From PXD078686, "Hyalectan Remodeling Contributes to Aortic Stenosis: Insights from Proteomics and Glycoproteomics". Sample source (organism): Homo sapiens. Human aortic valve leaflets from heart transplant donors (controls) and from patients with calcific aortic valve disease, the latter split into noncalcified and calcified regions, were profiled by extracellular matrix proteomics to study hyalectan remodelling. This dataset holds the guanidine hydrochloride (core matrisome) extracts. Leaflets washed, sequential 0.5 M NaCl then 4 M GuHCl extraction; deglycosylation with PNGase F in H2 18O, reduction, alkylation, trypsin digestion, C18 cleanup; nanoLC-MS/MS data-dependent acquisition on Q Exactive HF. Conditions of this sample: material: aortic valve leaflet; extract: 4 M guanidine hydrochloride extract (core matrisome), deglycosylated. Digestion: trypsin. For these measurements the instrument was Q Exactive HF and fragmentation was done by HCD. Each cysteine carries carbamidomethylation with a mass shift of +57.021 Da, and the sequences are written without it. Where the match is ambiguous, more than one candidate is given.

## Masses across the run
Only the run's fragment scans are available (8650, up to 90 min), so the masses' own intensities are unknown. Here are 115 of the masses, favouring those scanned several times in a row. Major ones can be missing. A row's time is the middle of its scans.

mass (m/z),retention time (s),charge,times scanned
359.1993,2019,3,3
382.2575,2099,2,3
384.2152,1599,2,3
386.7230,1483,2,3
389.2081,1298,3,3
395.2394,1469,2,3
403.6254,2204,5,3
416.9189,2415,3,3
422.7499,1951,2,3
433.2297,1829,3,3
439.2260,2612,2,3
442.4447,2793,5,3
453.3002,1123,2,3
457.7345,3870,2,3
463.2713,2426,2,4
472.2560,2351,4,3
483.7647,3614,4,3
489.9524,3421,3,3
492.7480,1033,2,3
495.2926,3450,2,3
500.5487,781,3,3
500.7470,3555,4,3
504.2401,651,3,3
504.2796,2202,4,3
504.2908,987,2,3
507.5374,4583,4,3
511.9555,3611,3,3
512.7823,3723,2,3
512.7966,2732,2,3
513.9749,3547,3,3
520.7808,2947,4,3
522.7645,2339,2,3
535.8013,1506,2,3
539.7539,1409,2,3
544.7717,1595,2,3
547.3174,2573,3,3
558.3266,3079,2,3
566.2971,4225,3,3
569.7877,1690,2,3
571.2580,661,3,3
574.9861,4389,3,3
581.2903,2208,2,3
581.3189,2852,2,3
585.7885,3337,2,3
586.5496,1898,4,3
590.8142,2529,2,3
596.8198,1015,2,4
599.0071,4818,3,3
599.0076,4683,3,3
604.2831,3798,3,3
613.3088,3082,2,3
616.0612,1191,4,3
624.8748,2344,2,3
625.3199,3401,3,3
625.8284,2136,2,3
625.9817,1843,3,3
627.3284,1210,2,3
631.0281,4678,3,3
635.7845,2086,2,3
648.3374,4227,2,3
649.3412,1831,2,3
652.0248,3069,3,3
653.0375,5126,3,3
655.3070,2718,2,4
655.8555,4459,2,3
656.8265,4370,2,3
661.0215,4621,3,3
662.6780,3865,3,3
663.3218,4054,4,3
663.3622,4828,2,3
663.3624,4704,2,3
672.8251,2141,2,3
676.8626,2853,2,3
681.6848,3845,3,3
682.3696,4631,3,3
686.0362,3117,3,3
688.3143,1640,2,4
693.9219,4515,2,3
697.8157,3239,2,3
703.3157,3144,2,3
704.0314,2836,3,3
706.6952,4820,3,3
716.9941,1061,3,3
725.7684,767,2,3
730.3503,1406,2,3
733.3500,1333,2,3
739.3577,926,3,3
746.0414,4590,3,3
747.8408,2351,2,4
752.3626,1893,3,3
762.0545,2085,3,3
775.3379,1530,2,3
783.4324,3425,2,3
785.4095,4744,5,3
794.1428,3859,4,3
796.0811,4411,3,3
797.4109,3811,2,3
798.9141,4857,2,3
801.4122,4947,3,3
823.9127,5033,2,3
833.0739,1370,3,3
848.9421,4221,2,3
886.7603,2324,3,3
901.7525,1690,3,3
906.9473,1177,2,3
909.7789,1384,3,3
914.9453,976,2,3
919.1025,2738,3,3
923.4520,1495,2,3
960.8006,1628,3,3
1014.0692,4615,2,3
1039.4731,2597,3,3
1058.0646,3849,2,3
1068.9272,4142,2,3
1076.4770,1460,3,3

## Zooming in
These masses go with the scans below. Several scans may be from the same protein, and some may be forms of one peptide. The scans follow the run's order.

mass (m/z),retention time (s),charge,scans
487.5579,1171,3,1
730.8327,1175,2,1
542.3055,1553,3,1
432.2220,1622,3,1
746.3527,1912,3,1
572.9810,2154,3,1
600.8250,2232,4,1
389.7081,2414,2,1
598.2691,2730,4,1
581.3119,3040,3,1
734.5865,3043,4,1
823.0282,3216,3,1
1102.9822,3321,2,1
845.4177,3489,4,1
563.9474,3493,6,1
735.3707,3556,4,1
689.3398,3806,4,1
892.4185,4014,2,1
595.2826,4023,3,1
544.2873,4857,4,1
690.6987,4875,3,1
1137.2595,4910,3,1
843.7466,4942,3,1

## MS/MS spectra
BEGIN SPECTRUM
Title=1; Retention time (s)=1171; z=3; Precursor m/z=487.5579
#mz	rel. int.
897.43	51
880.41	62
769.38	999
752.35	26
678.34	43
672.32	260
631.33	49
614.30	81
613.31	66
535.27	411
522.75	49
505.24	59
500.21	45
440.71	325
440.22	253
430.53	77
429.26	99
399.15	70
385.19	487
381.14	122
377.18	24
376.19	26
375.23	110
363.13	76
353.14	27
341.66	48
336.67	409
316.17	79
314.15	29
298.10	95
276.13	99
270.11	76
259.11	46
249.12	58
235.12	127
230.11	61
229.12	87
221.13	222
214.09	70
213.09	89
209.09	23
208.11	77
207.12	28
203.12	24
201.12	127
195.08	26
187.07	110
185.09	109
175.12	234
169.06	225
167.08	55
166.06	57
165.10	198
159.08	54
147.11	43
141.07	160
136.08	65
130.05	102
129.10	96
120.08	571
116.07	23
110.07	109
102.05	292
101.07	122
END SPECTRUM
Rank 1: EGETFQPHCSIR (0.99)
Identified fragments: imm(Q) 101.07 | a1 102.05 | imm(H) 110.07 | imm(F) 120.08 | a2 159.08 | b2-H2O 169.06 | y1 175.12 | b2 187.07 | int SI 201.12 | int PH-CO 207.12 | int TF-CO 221.13 | int PH 235.12 | int TF 249.12 | int FQ 276.13 | b3-H2O 298.10 | y5++ 336.67 | y3 375.23 | y6-H2O++ 376.19 | int TFQ 377.18 | y6++ 385.19 | b4-H2O 399.15 | y7-H2O++ 440.22 | y7-NH3++ 440.71 | y8++ 522.75 | y4 535.27 | y5 672.32 | y6-NH3 752.35 | y6 769.38 | y7-NH3 880.41 | y7 897.43

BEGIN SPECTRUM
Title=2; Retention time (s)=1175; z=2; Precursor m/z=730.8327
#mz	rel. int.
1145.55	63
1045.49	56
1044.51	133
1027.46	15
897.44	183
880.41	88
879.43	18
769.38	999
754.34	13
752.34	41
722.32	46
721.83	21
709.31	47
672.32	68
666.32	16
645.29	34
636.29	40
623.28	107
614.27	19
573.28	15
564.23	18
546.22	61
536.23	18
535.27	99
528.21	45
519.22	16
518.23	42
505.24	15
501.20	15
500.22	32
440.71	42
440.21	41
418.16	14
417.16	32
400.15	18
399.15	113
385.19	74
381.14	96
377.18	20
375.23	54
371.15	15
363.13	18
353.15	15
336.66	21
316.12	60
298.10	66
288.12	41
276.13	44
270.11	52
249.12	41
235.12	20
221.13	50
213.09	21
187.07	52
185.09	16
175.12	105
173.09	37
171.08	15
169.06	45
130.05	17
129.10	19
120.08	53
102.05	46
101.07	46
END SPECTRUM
The same neutral mass as scan 1, in a different charge state and at about the same time. Recurring here: scan 1's b2, y1, y3, y4, y5, y6, y6++ and y7.
Rank 1: EGETFQPHCSIR (0.99)
Identified fragments: imm(Q) 101.07 | a1 102.05 | imm(F) 120.08 | b2-H2O 169.06 | y1 175.12 | b2 187.07 | int TF-CO 221.13 | int PH 235.12 | int TF 249.12 | int FQ 276.13 | a3 288.12 | b3-H2O 298.10 | b3 316.12 | y3 375.23 | int TFQ 377.18 | y6++ 385.19 | b4-H2O 399.15 | b4 417.16 | y7-H2O++ 440.21 | y7-NH3++ 440.71 | y4 535.27 | a5 536.23 | b5-H2O 546.22 | b5 564.23 | y9++ 573.28 | y11++ 666.32 | y5 672.32 | prec-H2O++ 721.83 | prec-NH3++ 722.32 | y6-NH3 752.34 | y6 769.38 | y7-H2O 879.43 | y7-NH3 880.41 | y7 897.44 | y8-NH3 1027.46 | y8 1044.51 | y9 1145.55

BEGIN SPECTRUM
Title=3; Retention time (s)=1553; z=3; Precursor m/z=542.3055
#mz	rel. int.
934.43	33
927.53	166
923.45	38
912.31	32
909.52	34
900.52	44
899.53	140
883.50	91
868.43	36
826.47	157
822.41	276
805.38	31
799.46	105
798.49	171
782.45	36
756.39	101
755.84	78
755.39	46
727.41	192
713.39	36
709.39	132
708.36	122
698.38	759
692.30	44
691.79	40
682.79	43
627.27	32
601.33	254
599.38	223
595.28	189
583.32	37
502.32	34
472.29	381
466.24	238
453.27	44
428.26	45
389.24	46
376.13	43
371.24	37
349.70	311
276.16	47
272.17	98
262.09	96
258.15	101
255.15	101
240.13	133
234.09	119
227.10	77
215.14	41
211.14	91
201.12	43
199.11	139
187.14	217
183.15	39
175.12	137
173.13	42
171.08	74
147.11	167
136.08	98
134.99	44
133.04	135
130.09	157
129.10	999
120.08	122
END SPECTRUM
Rank 1: ISARPTTVTPETVPR (0.99)
Identified fragments: a2 173.13 | y1 175.12 | b2 201.12 | y2-NH3 255.15 | y2 272.17 | y6++ 349.70 | y3 371.24 | b4 428.26 | y4 472.29 | y5-H2O 583.32 | y5 601.33 | y6 698.38 | b7 727.41 | a8 798.49 | b8 826.47 | a9 899.53 | b9-H2O 909.52 | b9 927.53
Probable second peptide in the scan: CTNLEGSFR [z=2] - b2 262.09 | b3 376.13 | y4 466.24 | y5 595.28 | y6 708.36 | y7 822.41

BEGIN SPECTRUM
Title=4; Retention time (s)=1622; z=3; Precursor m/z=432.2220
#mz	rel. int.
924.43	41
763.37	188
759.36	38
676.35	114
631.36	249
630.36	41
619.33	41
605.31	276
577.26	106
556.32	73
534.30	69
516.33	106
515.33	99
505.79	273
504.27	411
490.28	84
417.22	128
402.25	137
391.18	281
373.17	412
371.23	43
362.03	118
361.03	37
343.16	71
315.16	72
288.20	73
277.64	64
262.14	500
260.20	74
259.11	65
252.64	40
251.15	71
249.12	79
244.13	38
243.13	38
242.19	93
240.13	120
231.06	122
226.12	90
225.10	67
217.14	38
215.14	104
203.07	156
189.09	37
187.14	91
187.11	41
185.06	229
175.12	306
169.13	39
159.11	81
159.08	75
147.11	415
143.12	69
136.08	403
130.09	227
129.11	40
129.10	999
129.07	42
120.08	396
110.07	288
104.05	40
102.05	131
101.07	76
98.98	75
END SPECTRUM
Rank 1: LKEFGN(deam)TLEDK (0.95)
Identified fragments: imm(E) 102.05 | imm(F) 120.08 | y1-H2O 129.10 | y1-NH3 130.09 | y1 147.11 | b2 242.19 | y2-H2O 244.13 | y4++ 252.64 | y2 262.14 | b3 371.23 | y3-H2O 373.17 | y3 391.18 | y4 504.27 | y5 605.31 | y7-H2O 759.36 | y8 924.43

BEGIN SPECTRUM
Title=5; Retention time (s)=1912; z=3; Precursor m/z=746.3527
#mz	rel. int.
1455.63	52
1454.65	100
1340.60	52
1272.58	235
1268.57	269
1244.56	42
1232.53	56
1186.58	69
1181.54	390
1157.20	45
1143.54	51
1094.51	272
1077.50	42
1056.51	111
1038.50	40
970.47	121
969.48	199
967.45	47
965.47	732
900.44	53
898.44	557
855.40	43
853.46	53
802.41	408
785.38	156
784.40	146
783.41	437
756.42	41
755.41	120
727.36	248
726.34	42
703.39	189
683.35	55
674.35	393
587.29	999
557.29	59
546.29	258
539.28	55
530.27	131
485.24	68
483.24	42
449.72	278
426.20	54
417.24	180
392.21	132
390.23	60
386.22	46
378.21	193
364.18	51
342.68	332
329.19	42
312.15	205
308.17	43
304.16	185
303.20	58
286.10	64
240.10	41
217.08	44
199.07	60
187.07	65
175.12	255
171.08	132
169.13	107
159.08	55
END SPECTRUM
Rank 1: RQTSGGPVDASSEYQQELER (0.99)
Identified fragments: int AS 159.08 | y1 175.12 | int DA 187.07 | int SE-H2O 199.07 | int SE 217.08 | y2 304.16 | int PVD 312.15 | b7++ 342.68 | b3 386.22 | b8++ 392.21 | y3 417.24 | b9++ 449.72 | y7++ 483.24 | b10++ 485.24 | b5 530.27 | y4 546.29 | b6 587.29 | y5 674.35 | b8 783.41 | y6-H2O 784.40 | y6-NH3 785.38 | y6 802.41 | b9 898.44 | y7 965.47 | b18++ 967.45 | b10 969.48 | b11-H2O 1038.50 | b11 1056.51 | y8 1094.51 | b12 1143.54 | y9 1181.54 | y10 1268.57 | b13 1272.58 | y12 1454.65

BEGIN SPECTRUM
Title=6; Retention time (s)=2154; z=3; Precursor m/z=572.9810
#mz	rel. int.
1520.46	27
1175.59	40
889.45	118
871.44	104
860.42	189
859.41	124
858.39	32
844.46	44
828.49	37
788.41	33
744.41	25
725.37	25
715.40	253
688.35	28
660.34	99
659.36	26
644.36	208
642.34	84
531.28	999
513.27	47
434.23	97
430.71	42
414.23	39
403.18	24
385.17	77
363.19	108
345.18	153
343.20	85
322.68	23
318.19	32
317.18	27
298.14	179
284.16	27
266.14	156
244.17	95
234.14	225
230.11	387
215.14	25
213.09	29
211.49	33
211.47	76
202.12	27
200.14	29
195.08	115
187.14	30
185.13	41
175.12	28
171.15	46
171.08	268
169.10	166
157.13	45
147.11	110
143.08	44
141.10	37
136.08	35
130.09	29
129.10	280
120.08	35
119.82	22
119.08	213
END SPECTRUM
Rank 1: TQLAKN(deam)ETLALPAESK isolated at M+2 (0.85) / none of these (0.15)
Identified fragments: y1-H2O 129.10 | y1-NH3 130.09 | int PA-CO 141.10 | y1 147.11 | int LA-CO 157.13 | int PA 169.10 | int LA 185.13 | int TL-CO 187.14 | int AK 200.14 | a2 202.12 | b2-NH3 213.09 | int TL 215.14 | b2 230.11 | y2 234.14 | y5++ 266.14 | int PAE 298.14 | y6++ 322.68 | b3 343.20 | y3-H2O 345.18 | y3 363.19 | int PAES 385.17 | b4 414.23 | y4 434.23 | y5-H2O 513.27 | y5 531.28 | y6 644.36 | y7 715.40

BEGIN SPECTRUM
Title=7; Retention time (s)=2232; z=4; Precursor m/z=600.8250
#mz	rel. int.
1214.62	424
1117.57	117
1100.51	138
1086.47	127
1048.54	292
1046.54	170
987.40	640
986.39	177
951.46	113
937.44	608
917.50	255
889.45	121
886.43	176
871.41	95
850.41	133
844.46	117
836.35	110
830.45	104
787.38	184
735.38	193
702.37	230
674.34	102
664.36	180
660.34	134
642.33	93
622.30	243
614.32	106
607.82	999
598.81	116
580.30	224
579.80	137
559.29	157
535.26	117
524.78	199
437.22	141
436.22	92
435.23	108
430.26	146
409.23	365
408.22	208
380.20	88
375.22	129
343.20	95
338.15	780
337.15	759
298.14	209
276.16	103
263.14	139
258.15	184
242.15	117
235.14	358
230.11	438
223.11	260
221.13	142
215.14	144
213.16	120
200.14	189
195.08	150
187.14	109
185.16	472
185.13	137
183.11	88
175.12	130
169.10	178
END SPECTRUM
Rank 1: TQLAKN(deam)ETLALPAESKTPEVEK isolated at M+2 (0.75) / TQLAKNETLALPAESKTPEVEK isolated at M+3 (0.10)
Identified fragments for the leading candidate: b2 230.11 | y2-H2O 258.15 | y2 276.16 | int PAE 298.14 | b3 343.20 | y3 375.22 | y10++ 559.29 | y11-H2O++ 598.81 | y11++ 607.82 | int PAESKT 614.32 | y12++ 664.36 | y6 702.37 | y7 830.45 | y8 917.50 | y9 1046.54 | y10 1117.57 | y11 1214.62

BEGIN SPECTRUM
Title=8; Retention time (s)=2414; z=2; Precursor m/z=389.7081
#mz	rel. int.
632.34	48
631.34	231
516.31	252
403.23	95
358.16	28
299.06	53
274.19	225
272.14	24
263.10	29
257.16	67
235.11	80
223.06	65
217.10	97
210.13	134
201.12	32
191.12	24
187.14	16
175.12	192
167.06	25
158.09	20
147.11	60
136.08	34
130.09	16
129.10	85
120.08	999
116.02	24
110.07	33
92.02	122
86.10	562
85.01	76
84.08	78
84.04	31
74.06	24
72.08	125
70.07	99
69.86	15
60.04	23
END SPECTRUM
Rank 1: FIAANDK (0.90)
Identified fragments: imm(K-NH3) 84.08 | imm(L/I) 86.10 | imm(F) 120.08 | y1-H2O 129.10 | y1-NH3 130.09 | y1 147.11 | b4 403.23 | y6 631.34

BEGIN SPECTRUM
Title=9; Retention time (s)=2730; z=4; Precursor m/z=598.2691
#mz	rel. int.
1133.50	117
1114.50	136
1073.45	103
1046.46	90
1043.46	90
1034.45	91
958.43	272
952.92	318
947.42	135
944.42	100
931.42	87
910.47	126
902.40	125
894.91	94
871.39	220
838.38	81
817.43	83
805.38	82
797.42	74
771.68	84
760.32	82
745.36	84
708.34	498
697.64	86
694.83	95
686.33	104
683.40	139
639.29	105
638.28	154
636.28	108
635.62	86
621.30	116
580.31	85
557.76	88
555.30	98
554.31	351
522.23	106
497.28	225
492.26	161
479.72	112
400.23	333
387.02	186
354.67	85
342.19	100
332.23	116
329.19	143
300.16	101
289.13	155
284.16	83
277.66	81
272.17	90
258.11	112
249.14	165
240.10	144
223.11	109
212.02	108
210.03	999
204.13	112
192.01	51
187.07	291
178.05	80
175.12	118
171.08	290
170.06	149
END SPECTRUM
Rank 1: DAIWTERPFNSDSYSECKGK (0.90)
Identified fragments: b2 187.07 | y2 204.13 | b3 300.16 | y3 332.23 | y6++ 354.67 | y8++ 479.72 | y4 492.26 | y5 621.30 | y16+++ 635.62 | y17+++ 697.64 | y6 708.34 | y7 871.39 | y15++ 902.40 | y16-NH3++ 944.42 | y16++ 952.92 | y8 958.43 | y9 1073.45

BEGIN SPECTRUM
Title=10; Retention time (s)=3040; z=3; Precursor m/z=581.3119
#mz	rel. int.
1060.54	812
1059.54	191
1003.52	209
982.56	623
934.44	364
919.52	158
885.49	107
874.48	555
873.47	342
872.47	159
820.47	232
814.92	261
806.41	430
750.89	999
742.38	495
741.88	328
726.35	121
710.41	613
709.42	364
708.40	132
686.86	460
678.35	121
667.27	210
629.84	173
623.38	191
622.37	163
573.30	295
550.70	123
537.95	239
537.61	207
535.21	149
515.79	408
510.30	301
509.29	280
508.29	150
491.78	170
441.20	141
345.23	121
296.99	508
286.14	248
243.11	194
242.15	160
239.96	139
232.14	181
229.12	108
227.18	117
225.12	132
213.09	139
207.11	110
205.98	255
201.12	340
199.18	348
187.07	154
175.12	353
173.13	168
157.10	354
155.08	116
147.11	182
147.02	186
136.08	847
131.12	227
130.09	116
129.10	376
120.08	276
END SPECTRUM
Rank 1: IQQNLDQLREELSR (0.99)
Identified fragments: y1 175.12 | b2-NH3 225.12 | b2 242.15 | y8++ 515.79 | y9++ 573.30 | y10++ 629.84 | y11-NH3++ 678.35 | y11++ 686.86 | y12-H2O++ 741.88 | y12-NH3++ 742.38 | y12++ 750.89 | y13-NH3++ 806.41 | y13++ 814.92

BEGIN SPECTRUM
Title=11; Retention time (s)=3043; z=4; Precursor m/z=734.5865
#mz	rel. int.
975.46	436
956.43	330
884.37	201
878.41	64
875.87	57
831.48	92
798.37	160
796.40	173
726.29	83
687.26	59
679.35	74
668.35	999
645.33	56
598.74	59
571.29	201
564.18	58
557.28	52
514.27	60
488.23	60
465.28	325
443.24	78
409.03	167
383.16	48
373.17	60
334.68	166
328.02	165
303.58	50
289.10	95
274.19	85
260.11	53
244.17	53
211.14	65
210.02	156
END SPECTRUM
Rank 1: LGEPCDQLHVCDASQGLVCQPGAGPGGR (0.90)
Identified fragments: int VC 260.11 | int CQ 289.10 | y8++ 334.68 | y5 443.24 | y6 514.27 | y7 571.29 | y8 668.35 | y9 796.40 | b16-NH3++ 875.87 | b16++ 884.37 | y10 956.43

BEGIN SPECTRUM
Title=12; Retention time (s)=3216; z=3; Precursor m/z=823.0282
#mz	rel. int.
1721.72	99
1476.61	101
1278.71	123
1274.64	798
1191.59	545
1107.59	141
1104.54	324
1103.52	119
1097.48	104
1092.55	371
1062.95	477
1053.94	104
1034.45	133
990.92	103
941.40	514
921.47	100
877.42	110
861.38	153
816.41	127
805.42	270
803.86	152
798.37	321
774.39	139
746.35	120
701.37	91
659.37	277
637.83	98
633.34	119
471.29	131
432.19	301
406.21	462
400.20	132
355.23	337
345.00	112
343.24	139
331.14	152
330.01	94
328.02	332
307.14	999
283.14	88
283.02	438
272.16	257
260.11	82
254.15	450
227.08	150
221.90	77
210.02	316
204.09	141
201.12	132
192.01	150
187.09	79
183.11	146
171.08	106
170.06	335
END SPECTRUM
Rank 1: GVWGSVCDDNWGEKEDQVVCK (0.99)
Identified fragments: y2 307.14 | int WGS 331.14 | b4 400.20 | y3 406.21 | y5 633.34 | y12++ 746.35 | y13++ 803.86 | y14++ 861.38 | y7 877.42 | y15++ 941.40 | y16++ 990.92 | y17++ 1034.45 | y18-H2O++ 1053.94 | y18++ 1062.95 | y10 1191.59 | y14 1721.72

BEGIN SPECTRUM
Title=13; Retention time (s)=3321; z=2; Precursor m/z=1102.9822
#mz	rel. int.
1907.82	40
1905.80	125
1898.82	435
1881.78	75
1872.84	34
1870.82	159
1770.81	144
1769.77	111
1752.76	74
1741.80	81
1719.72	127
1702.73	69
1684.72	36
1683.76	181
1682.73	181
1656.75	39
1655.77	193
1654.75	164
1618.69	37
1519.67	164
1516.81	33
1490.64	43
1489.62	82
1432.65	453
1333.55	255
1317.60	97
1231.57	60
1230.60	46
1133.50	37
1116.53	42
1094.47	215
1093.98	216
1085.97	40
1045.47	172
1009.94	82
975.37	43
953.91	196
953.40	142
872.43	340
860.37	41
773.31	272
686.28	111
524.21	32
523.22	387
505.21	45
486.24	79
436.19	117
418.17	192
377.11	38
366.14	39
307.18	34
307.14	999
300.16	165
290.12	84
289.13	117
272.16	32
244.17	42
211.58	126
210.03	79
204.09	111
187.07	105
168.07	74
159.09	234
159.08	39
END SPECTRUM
Against scan 9, this peptide measures about 185.10 Da lighter. The peaks in common include that scan's b2 and b3. Shifted by that mass, divided by the ion's charge: that scan's y7 to 686.28 (y5 here), y16++ to 860.37 (y14++ here).
Rank 1: DAIWTERPFNSDSYSECK (0.99)
Identified fragments: a2 159.08 | imm(W) 159.09 | b2 187.07 | a3 272.16 | y2-H2O 289.13 | y2-NH3 290.12 | b3 300.16 | y2 307.14 | int SEC 377.11 | y3-H2O 418.17 | y3 436.19 | b4 486.24 | y4-H2O 505.21 | y4 523.22 | y5 686.28 | y6 773.31 | y14++ 860.37 | b7 872.43 | y15++ 953.40 | y15++ 13C 953.91 | y8 975.37 | y16++ 1009.94 | y17++ 1045.47 | prec-H2O++ 1093.98 | prec-NH3++ 1094.47 | b9 1116.53 | b10 1230.60 | b11 1317.60 | y11 1333.55 | b12 1432.65 | y12 1489.62 | b13 1519.67 | y13 1618.69 | a14 1654.75 | b14 1682.73 | y14-NH3 1702.73 | y14 1719.72 | b15-NH3 1752.76 | b15 1769.77 | a16 1870.82 | b16-NH3 1881.78 | b16 1898.82 | y15 1905.80

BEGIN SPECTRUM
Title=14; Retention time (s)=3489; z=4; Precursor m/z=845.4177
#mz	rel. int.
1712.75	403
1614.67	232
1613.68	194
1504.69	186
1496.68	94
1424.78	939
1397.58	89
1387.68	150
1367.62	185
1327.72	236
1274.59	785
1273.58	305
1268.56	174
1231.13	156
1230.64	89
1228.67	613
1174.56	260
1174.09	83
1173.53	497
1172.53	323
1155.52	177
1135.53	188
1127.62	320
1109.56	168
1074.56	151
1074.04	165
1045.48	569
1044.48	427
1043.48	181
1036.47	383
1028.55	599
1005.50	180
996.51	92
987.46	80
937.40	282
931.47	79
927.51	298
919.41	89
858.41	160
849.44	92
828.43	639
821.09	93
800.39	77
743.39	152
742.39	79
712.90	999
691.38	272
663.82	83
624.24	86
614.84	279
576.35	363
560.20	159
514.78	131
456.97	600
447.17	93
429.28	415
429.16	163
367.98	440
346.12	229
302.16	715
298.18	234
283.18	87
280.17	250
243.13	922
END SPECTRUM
Rank 1: LESEETMVLEAHDAQGDVPVTVTVHDFPGKK (0.99)
Identified fragments: b2 243.13 | y5-NH3++ 280.17 | int PGK 283.18 | int PVT 298.18 | int ESE 346.12 | y4 429.28 | int SEET 447.17 | y9++ 514.78 | y5 576.35 | y11++ 614.84 | y6 691.38 | y13++ 712.90 | y7 828.43 | b8 919.41 | y8 927.51 | y19-H2O++ 996.51 | y19++ 1005.50 | y9 1028.55 | y20++ 1074.04 | y21++ 1109.56 | y10 1127.62 | y22++ 1174.09 | y11 1228.67 | y23++ 1230.64 | y12 1327.72 | y26-NH3++ 1387.68 | y13 1424.78

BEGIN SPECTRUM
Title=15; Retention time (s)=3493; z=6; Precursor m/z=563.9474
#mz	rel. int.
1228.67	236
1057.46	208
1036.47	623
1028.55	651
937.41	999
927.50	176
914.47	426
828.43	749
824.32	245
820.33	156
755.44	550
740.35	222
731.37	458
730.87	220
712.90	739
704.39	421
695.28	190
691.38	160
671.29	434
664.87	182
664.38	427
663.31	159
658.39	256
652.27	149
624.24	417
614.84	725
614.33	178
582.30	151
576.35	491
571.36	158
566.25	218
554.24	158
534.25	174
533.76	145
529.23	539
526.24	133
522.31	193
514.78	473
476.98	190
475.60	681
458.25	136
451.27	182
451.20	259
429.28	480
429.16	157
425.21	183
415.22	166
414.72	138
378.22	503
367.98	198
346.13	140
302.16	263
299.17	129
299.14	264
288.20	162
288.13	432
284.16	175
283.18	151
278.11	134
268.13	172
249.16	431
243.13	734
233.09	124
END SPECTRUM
Same neutral mass as scan 14, in a different charge state and at about the same time. The peaks in common include that scan's y6, y7, y8, y9, y9++, y11, y11++ and y13++.
Rank 1: LESEETMVLEAHDAQGDVPVTVTVHDFPGKK (0.90)
Identified fragments: b2 243.13 | int PGK 283.18 | int ESE 346.13 | y7++ 414.72 | y4 429.28 | y13+++ 475.60 | y9++ 514.78 | y5 576.35 | y11++ 614.84 | y12++ 664.38 | b6-H2O 671.29 | y6 691.38 | y13-NH3++ 704.39 | y13++ 712.90 | b7 820.33 | y7 828.43 | y8 927.50 | y9 1028.55 | y11 1228.67

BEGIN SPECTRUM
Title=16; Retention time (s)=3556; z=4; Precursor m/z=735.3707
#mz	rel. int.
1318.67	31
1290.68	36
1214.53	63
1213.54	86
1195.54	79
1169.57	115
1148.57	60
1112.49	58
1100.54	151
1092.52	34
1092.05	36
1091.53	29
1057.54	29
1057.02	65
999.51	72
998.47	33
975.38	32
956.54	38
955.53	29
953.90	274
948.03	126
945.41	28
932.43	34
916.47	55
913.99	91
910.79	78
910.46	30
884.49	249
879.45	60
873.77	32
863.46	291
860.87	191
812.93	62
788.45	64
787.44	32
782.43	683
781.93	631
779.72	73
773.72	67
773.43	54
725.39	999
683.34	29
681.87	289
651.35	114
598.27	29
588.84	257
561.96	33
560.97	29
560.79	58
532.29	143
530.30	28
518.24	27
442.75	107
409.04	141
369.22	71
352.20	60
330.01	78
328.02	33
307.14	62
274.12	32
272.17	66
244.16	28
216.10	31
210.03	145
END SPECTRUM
Rank 1: SSQSLVHSDGNTYLSWLQQRPGQPPR (0.99)
Identified fragments: int SQ 216.10 | y2 272.17 | int SW 274.12 | y3-NH3 352.20 | y3 369.22 | y9++ 532.29 | y10++ 588.84 | b12-H2O++ 598.27 | y6 651.35 | y11++ 681.87 | y12++ 725.39 | y20+++ 779.72 | y13++ 781.93 | y13++ 13C 782.43 | y14++ 863.46 | y23+++ 879.45 | y15++ 913.99 | b10 998.47 | y17++ 999.51 | y18++ 1057.02 | y19-H2O++ 1091.53 | y19-NH3++ 1092.05 | y19++ 1100.54 | b11 1112.49 | b12-H2O 1195.54 | b12 1213.54 | y23++ 1318.67

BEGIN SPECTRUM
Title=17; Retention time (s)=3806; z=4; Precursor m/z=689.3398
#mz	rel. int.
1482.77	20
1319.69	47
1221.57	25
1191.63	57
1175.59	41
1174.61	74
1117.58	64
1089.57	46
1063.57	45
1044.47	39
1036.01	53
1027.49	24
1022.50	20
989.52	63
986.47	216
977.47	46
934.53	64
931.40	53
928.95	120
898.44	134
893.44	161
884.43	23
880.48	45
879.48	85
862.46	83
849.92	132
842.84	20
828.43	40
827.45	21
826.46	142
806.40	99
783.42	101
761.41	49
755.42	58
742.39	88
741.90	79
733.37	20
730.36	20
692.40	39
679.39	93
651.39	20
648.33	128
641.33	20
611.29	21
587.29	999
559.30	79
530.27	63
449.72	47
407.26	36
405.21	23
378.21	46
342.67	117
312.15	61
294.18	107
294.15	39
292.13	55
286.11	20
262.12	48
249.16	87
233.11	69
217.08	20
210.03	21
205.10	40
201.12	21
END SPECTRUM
Relative to scan 5, this peptide measures about 517.29 Da heavier. Recurring here: scan 5's b5, b6, b7++, b8, b9 and b9++. Moved by the same mass: that scan's y1 to 692.40 (y5 here), y3 to 934.53 (y7 here), y4 to 1063.57 (y8 here), y5 to 1191.63 (y9 here), y6 to 1319.69 (y10 here).
Rank 1: RQTSGGPVDASSEYQQELERELFK (0.99)
Identified fragments: int SE 217.08 | int YQ 292.13 | b6++ 294.15 | y2 294.18 | int PVD 312.15 | b7++ 342.67 | y3 407.26 | b9++ 449.72 | b5 530.27 | a6 559.30 | b6 587.29 | y5 692.40 | y11-NH3++ 733.37 | y11++ 741.90 | y11++ 13C 742.39 | a8 755.42 | b8 783.42 | y12++ 806.40 | y13++ 849.92 | y14-H2O++ 884.43 | y14++ 893.44 | b9 898.44 | y15++ 928.95 | y7 934.53 | y16-H2O++ 977.47 | y16++ 986.47 | y17-NH3++ 1027.49 | y17++ 1036.01 | y8 1063.57 | y9-NH3 1174.61 | y9 1191.63 | y10 1319.69 | y11 1482.77

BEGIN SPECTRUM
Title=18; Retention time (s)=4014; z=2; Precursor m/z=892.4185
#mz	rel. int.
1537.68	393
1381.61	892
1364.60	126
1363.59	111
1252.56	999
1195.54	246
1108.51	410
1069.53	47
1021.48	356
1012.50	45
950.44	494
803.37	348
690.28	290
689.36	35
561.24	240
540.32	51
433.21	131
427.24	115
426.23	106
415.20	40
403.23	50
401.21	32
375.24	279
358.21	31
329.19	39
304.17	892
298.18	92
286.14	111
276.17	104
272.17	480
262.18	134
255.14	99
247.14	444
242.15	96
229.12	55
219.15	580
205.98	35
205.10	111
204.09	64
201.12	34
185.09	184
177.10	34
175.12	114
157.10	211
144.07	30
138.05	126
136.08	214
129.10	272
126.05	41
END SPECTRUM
Rank 1: VFGVEGSSAFLECEPR (0.99)
Identified fragments: int GV-CO 129.10 | int GV 157.10 | y1 175.12 | int FG-CO 177.10 | int VE-CO 201.12 | int FG 205.10 | a2 219.15 | int VE 229.12 | b2 247.14 | y2-NH3 255.14 | y2 272.17 | a3 276.17 | int GVE 286.14 | b3 304.17 | a4 375.24 | y3 401.21 | b4 403.23 | int FGVE 433.21 | y5 690.28 | y6 803.37 | y7 950.44 | y8 1021.48 | y9 1108.51 | y10 1195.54 | y11 1252.56 | y12-H2O 1363.59 | y12-H2O 13C 1364.60 | y12 1381.61 | y14 1537.68

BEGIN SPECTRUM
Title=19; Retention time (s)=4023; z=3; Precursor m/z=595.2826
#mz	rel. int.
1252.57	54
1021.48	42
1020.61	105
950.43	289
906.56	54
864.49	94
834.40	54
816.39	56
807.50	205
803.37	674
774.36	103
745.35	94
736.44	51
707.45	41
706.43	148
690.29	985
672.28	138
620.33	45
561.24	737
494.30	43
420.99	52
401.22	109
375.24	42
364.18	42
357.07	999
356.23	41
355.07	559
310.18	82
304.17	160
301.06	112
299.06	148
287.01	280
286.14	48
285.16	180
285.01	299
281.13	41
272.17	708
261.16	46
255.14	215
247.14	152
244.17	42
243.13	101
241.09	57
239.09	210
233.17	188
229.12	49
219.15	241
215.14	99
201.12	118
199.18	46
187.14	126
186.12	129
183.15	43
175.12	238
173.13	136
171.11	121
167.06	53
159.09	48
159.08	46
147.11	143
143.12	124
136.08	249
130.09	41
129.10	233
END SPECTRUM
Same neutral mass as scan 18, at another charge and at about the same time. The peaks in common include that scan's y1, y2, y3, y5, y6, y7, y8 and y11.
Rank 1: VFGVEGSSAFLECEPR (0.99)
Identified fragments: int SA 159.08 | y1 175.12 | int VE-CO 201.12 | int LE-CO 215.14 | a2 219.15 | int VE 229.12 | int FL-CO 233.17 | int LE 243.13 | b2 247.14 | y2-NH3 255.14 | int FL 261.16 | y2 272.17 | y4++ 281.13 | int GVE 286.14 | b3 304.17 | y3 401.22 | y4 561.24 | y5-H2O 672.28 | y5 690.29 | b8-H2O 745.35 | y6 803.37 | b9-H2O 816.39 | b9 834.40 | y7 950.43 | y8 1021.48 | y11 1252.57
Probable second peptide in the scan: VANVSLLALYK [z=2] - y1 147.11 | b2 171.11 | b3 285.16 | y2 310.18 | y4 494.30 | y8 906.56 | y9 1020.61

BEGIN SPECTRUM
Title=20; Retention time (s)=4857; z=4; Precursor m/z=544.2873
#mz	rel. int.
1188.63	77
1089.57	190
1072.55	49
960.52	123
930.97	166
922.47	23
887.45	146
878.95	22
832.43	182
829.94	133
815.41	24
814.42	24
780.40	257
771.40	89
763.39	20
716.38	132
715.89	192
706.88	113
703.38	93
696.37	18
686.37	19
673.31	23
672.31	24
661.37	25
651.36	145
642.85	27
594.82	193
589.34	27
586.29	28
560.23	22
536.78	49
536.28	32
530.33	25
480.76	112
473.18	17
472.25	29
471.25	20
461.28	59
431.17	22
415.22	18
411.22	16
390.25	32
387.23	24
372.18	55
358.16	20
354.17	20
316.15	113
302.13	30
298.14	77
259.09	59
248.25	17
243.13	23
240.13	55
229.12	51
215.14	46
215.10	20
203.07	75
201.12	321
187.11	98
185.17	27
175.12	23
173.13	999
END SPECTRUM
Rank 1: SLLSDVEELVEKENQASRK (0.99)
Identified fragments: a2 173.13 | int DV-CO 187.11 | b2 201.12 | int SD 203.07 | int DV 215.10 | int EL-CO 215.14 | int VE 229.12 | int EL 243.13 | int EE 259.09 | int LSD-H2O 298.14 | int SDV 302.13 | int LSD 316.15 | int EEL-H2O 354.17 | int VEE 358.16 | int EEL 372.18 | y3 390.25 | int LSDV 415.22 | int SDVE 431.17 | y4 461.28 | y8-NH3++ 472.25 | int DVEE 473.18 | y8++ 480.76 | y9-H2O++ 536.28 | y9-NH3++ 536.78 | y5 589.34 | y10++ 594.82 | y11-NH3++ 642.85 | y11++ 651.36 | y18+++ 696.37 | y6 703.38 | y12-H2O++ 706.88 | y12++ 715.89 | y13-H2O++ 771.40 | y13++ 780.40 | y7-H2O 814.42 | y7-NH3 815.41 | y14++ 829.94 | y7 832.43 | y15-NH3++ 878.95 | y15++ 887.45 | y16++ 930.97 | y8 960.52 | y9-NH3 1072.55 | y9 1089.57 | y10 1188.63

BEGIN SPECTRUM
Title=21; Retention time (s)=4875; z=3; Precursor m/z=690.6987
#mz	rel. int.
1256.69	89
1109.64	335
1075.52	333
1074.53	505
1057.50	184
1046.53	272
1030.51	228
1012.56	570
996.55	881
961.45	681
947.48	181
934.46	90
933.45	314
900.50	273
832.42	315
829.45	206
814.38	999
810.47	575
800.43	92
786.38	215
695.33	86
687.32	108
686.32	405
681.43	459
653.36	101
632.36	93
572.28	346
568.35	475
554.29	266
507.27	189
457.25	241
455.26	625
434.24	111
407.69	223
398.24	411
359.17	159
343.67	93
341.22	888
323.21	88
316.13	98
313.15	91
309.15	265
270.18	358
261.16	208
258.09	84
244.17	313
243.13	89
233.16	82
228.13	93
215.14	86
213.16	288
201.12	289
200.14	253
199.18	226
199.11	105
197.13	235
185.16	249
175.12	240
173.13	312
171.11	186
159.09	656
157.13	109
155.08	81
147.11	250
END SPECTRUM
Rank 1: RVSNDNQFLWELIGGPPK (0.99)
Identified fragments: y1 147.11 | int GP 155.08 | imm(W) 159.09 | y3++ 171.11 | int EL-CO 215.14 | y5++ 228.13 | int FL-CO 233.16 | int EL 243.13 | y2 244.17 | int FL 261.16 | int GGPP 309.15 | int WE 316.13 | y3-H2O 323.21 | y3 341.22 | b6++ 343.67 | y4 398.24 | b7++ 407.69 | y5 455.26 | b4 457.25 | y6 568.35 | b5 572.28 | y7 681.43 | b6 686.32 | b11++ 695.33 | a7 786.38 | y8 810.47 | b7 814.38 | a8 933.45 | b8 961.45 | y9 996.55 | a9 1046.53 | b9-NH3 1057.50 | b9 1074.53 | y10 1109.64 | y11 1256.69

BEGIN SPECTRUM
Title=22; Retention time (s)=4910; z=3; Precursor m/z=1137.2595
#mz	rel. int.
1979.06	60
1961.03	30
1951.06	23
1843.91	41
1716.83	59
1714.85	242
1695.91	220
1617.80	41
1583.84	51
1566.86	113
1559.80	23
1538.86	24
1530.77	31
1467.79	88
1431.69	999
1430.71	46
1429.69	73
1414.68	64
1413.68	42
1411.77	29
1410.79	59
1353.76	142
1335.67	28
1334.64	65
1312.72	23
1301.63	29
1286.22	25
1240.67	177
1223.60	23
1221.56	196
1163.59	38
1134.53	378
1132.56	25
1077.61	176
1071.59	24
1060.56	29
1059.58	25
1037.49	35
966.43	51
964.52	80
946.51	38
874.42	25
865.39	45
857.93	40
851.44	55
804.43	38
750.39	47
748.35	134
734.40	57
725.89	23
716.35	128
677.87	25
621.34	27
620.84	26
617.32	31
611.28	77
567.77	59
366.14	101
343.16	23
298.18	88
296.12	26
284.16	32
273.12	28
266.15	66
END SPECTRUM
Rank 1: SQGLNLHTLLYLGGVEPSVPLSPATN(deam)MSAHFR isolated at M+2 (0.85) / none of these (0.15)
Identified fragments: int PSV-H2O 266.15 | b3 273.12 | int PSV 284.16 | int PLS 298.18 | int GGVE 343.16 | y5 617.32 | b11++ 620.84 | b11++ 13C 621.34 | b14-NH3++ 725.89 | b14++ 734.40 | y6 748.35 | b7 750.39 | b8 851.44 | b9-H2O 946.51 | b9 964.52 | b10 1077.61 | b11 1240.67 | b12 1353.76 | b13 1410.79 | y13 1429.69 | b14 1467.79 | y29-NH3++ 1559.80 | b15 1566.86 | b16 1695.91 | a19 1951.06 | b19-H2O 1961.03 | b19 1979.06

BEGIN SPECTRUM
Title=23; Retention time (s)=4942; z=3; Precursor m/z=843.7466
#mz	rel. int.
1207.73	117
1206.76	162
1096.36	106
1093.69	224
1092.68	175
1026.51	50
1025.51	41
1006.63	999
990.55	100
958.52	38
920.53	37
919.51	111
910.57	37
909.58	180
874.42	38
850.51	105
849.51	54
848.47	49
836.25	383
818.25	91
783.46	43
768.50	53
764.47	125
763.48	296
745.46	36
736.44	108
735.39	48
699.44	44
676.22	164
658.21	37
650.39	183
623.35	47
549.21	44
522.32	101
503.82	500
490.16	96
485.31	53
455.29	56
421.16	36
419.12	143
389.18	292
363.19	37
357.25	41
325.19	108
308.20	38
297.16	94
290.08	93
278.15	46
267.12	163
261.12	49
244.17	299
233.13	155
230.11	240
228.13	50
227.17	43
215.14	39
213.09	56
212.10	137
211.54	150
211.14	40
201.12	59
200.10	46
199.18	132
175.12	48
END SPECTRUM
Rank 1: CEEAGECPYQVSLPPLTIQLPK (0.99)
Identified fragments: int SL 201.12 | int LP 211.14 | int LT 215.14 | int QV 228.13 | int PY-CO 233.13 | y2 244.17 | int PY 261.12 | b2 290.08 | int LPP 308.20 | y3 357.25 | int PYQ 389.18 | b3 419.12 | int CPY 421.16 | y8++ 455.29 | y4 485.31 | b4 490.16 | y9++ 503.82 | int PPLTIQ 650.39 | b6-H2O 658.21 | b6 676.22 | y6 699.44 | b7-H2O 818.25 | b7 836.25 | y8 909.58 | y9 1006.63 | b9 1096.36 | y11 1206.76

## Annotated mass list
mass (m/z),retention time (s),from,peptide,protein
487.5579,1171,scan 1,EGETFQPHCSIR,CCN5
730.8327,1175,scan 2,EGETFQPHCSIR,CCN5
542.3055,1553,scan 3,ISARPTTVTPETVPR,ABI3BP
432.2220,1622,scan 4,LKEFGN(deam)TLEDK,APOC1
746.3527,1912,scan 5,RQTSGGPVDASSEYQQELER,ATP5PF
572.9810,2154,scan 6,TQLAKN(deam)ETLALPAESK isolated at M+2,ABI3BP
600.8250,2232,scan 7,TQLAKN(deam)ETLALPAESKTPEVEK isolated at M+2 (uncertain),ABI3BP
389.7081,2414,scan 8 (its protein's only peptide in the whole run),FIAANDK,KCNMA1 (rests on one peptide)
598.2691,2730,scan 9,DAIWTERPFNSDSYSECKGK,ABI3BP
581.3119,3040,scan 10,IQQNLDQLREELSR,APOA5
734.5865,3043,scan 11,LGEPCDQLHVCDASQGLVCQPGAGPGGR,CCN5
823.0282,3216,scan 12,GVWGSVCDDNWGEKEDQVVCK,CD5L
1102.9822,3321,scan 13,DAIWTERPFNSDSYSECK,ABI3BP
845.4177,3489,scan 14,LESEETMVLEAHDAQGDVPVTVTVHDFPGKK,C3
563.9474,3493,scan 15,LESEETMVLEAHDAQGDVPVTVTVHDFPGKK,C3
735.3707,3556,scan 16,SSQSLVHSDGNTYLSWLQQRPGQPPR,IGKV2D-24 (or a close relative)
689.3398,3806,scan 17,RQTSGGPVDASSEYQQELERELFK,ATP5PF
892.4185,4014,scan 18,VFGVEGSSAFLECEPR,SEMA3B
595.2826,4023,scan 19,VFGVEGSSAFLECEPR,SEMA3B
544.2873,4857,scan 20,SLLSDVEELVEKENQASRK,LAMA4
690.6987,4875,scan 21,RVSNDNQFLWELIGGPPK,THBS2
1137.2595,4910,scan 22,SQGLNLHTLLYLGGVEPSVPLSPATN(deam)MSAHFR isolated at M+2,HSPG2
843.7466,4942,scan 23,CEEAGECPYQVSLPPLTIQLPK,FGL2

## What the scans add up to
- Scans 1, 2 and 11: 2 peptides of CCN family member 5 (CCN5, O76076). These scans cover residues 60-87 and 109-120 of its 250 residues.
- Scans 3, 6, 7, 9 and 13: 5 peptides of Target of Nesh-SH3 (ABI3BP, Q7Z7G0). These scans cover residues 301-337 and 939-958 of its 1068 residues.
- Scans 5 and 17: 2 peptides of ATP synthase peripheral stalk subunit F6, mitochondrial (ATP5PF, P18859). These scans cover residues 54-77 of its 108 residues.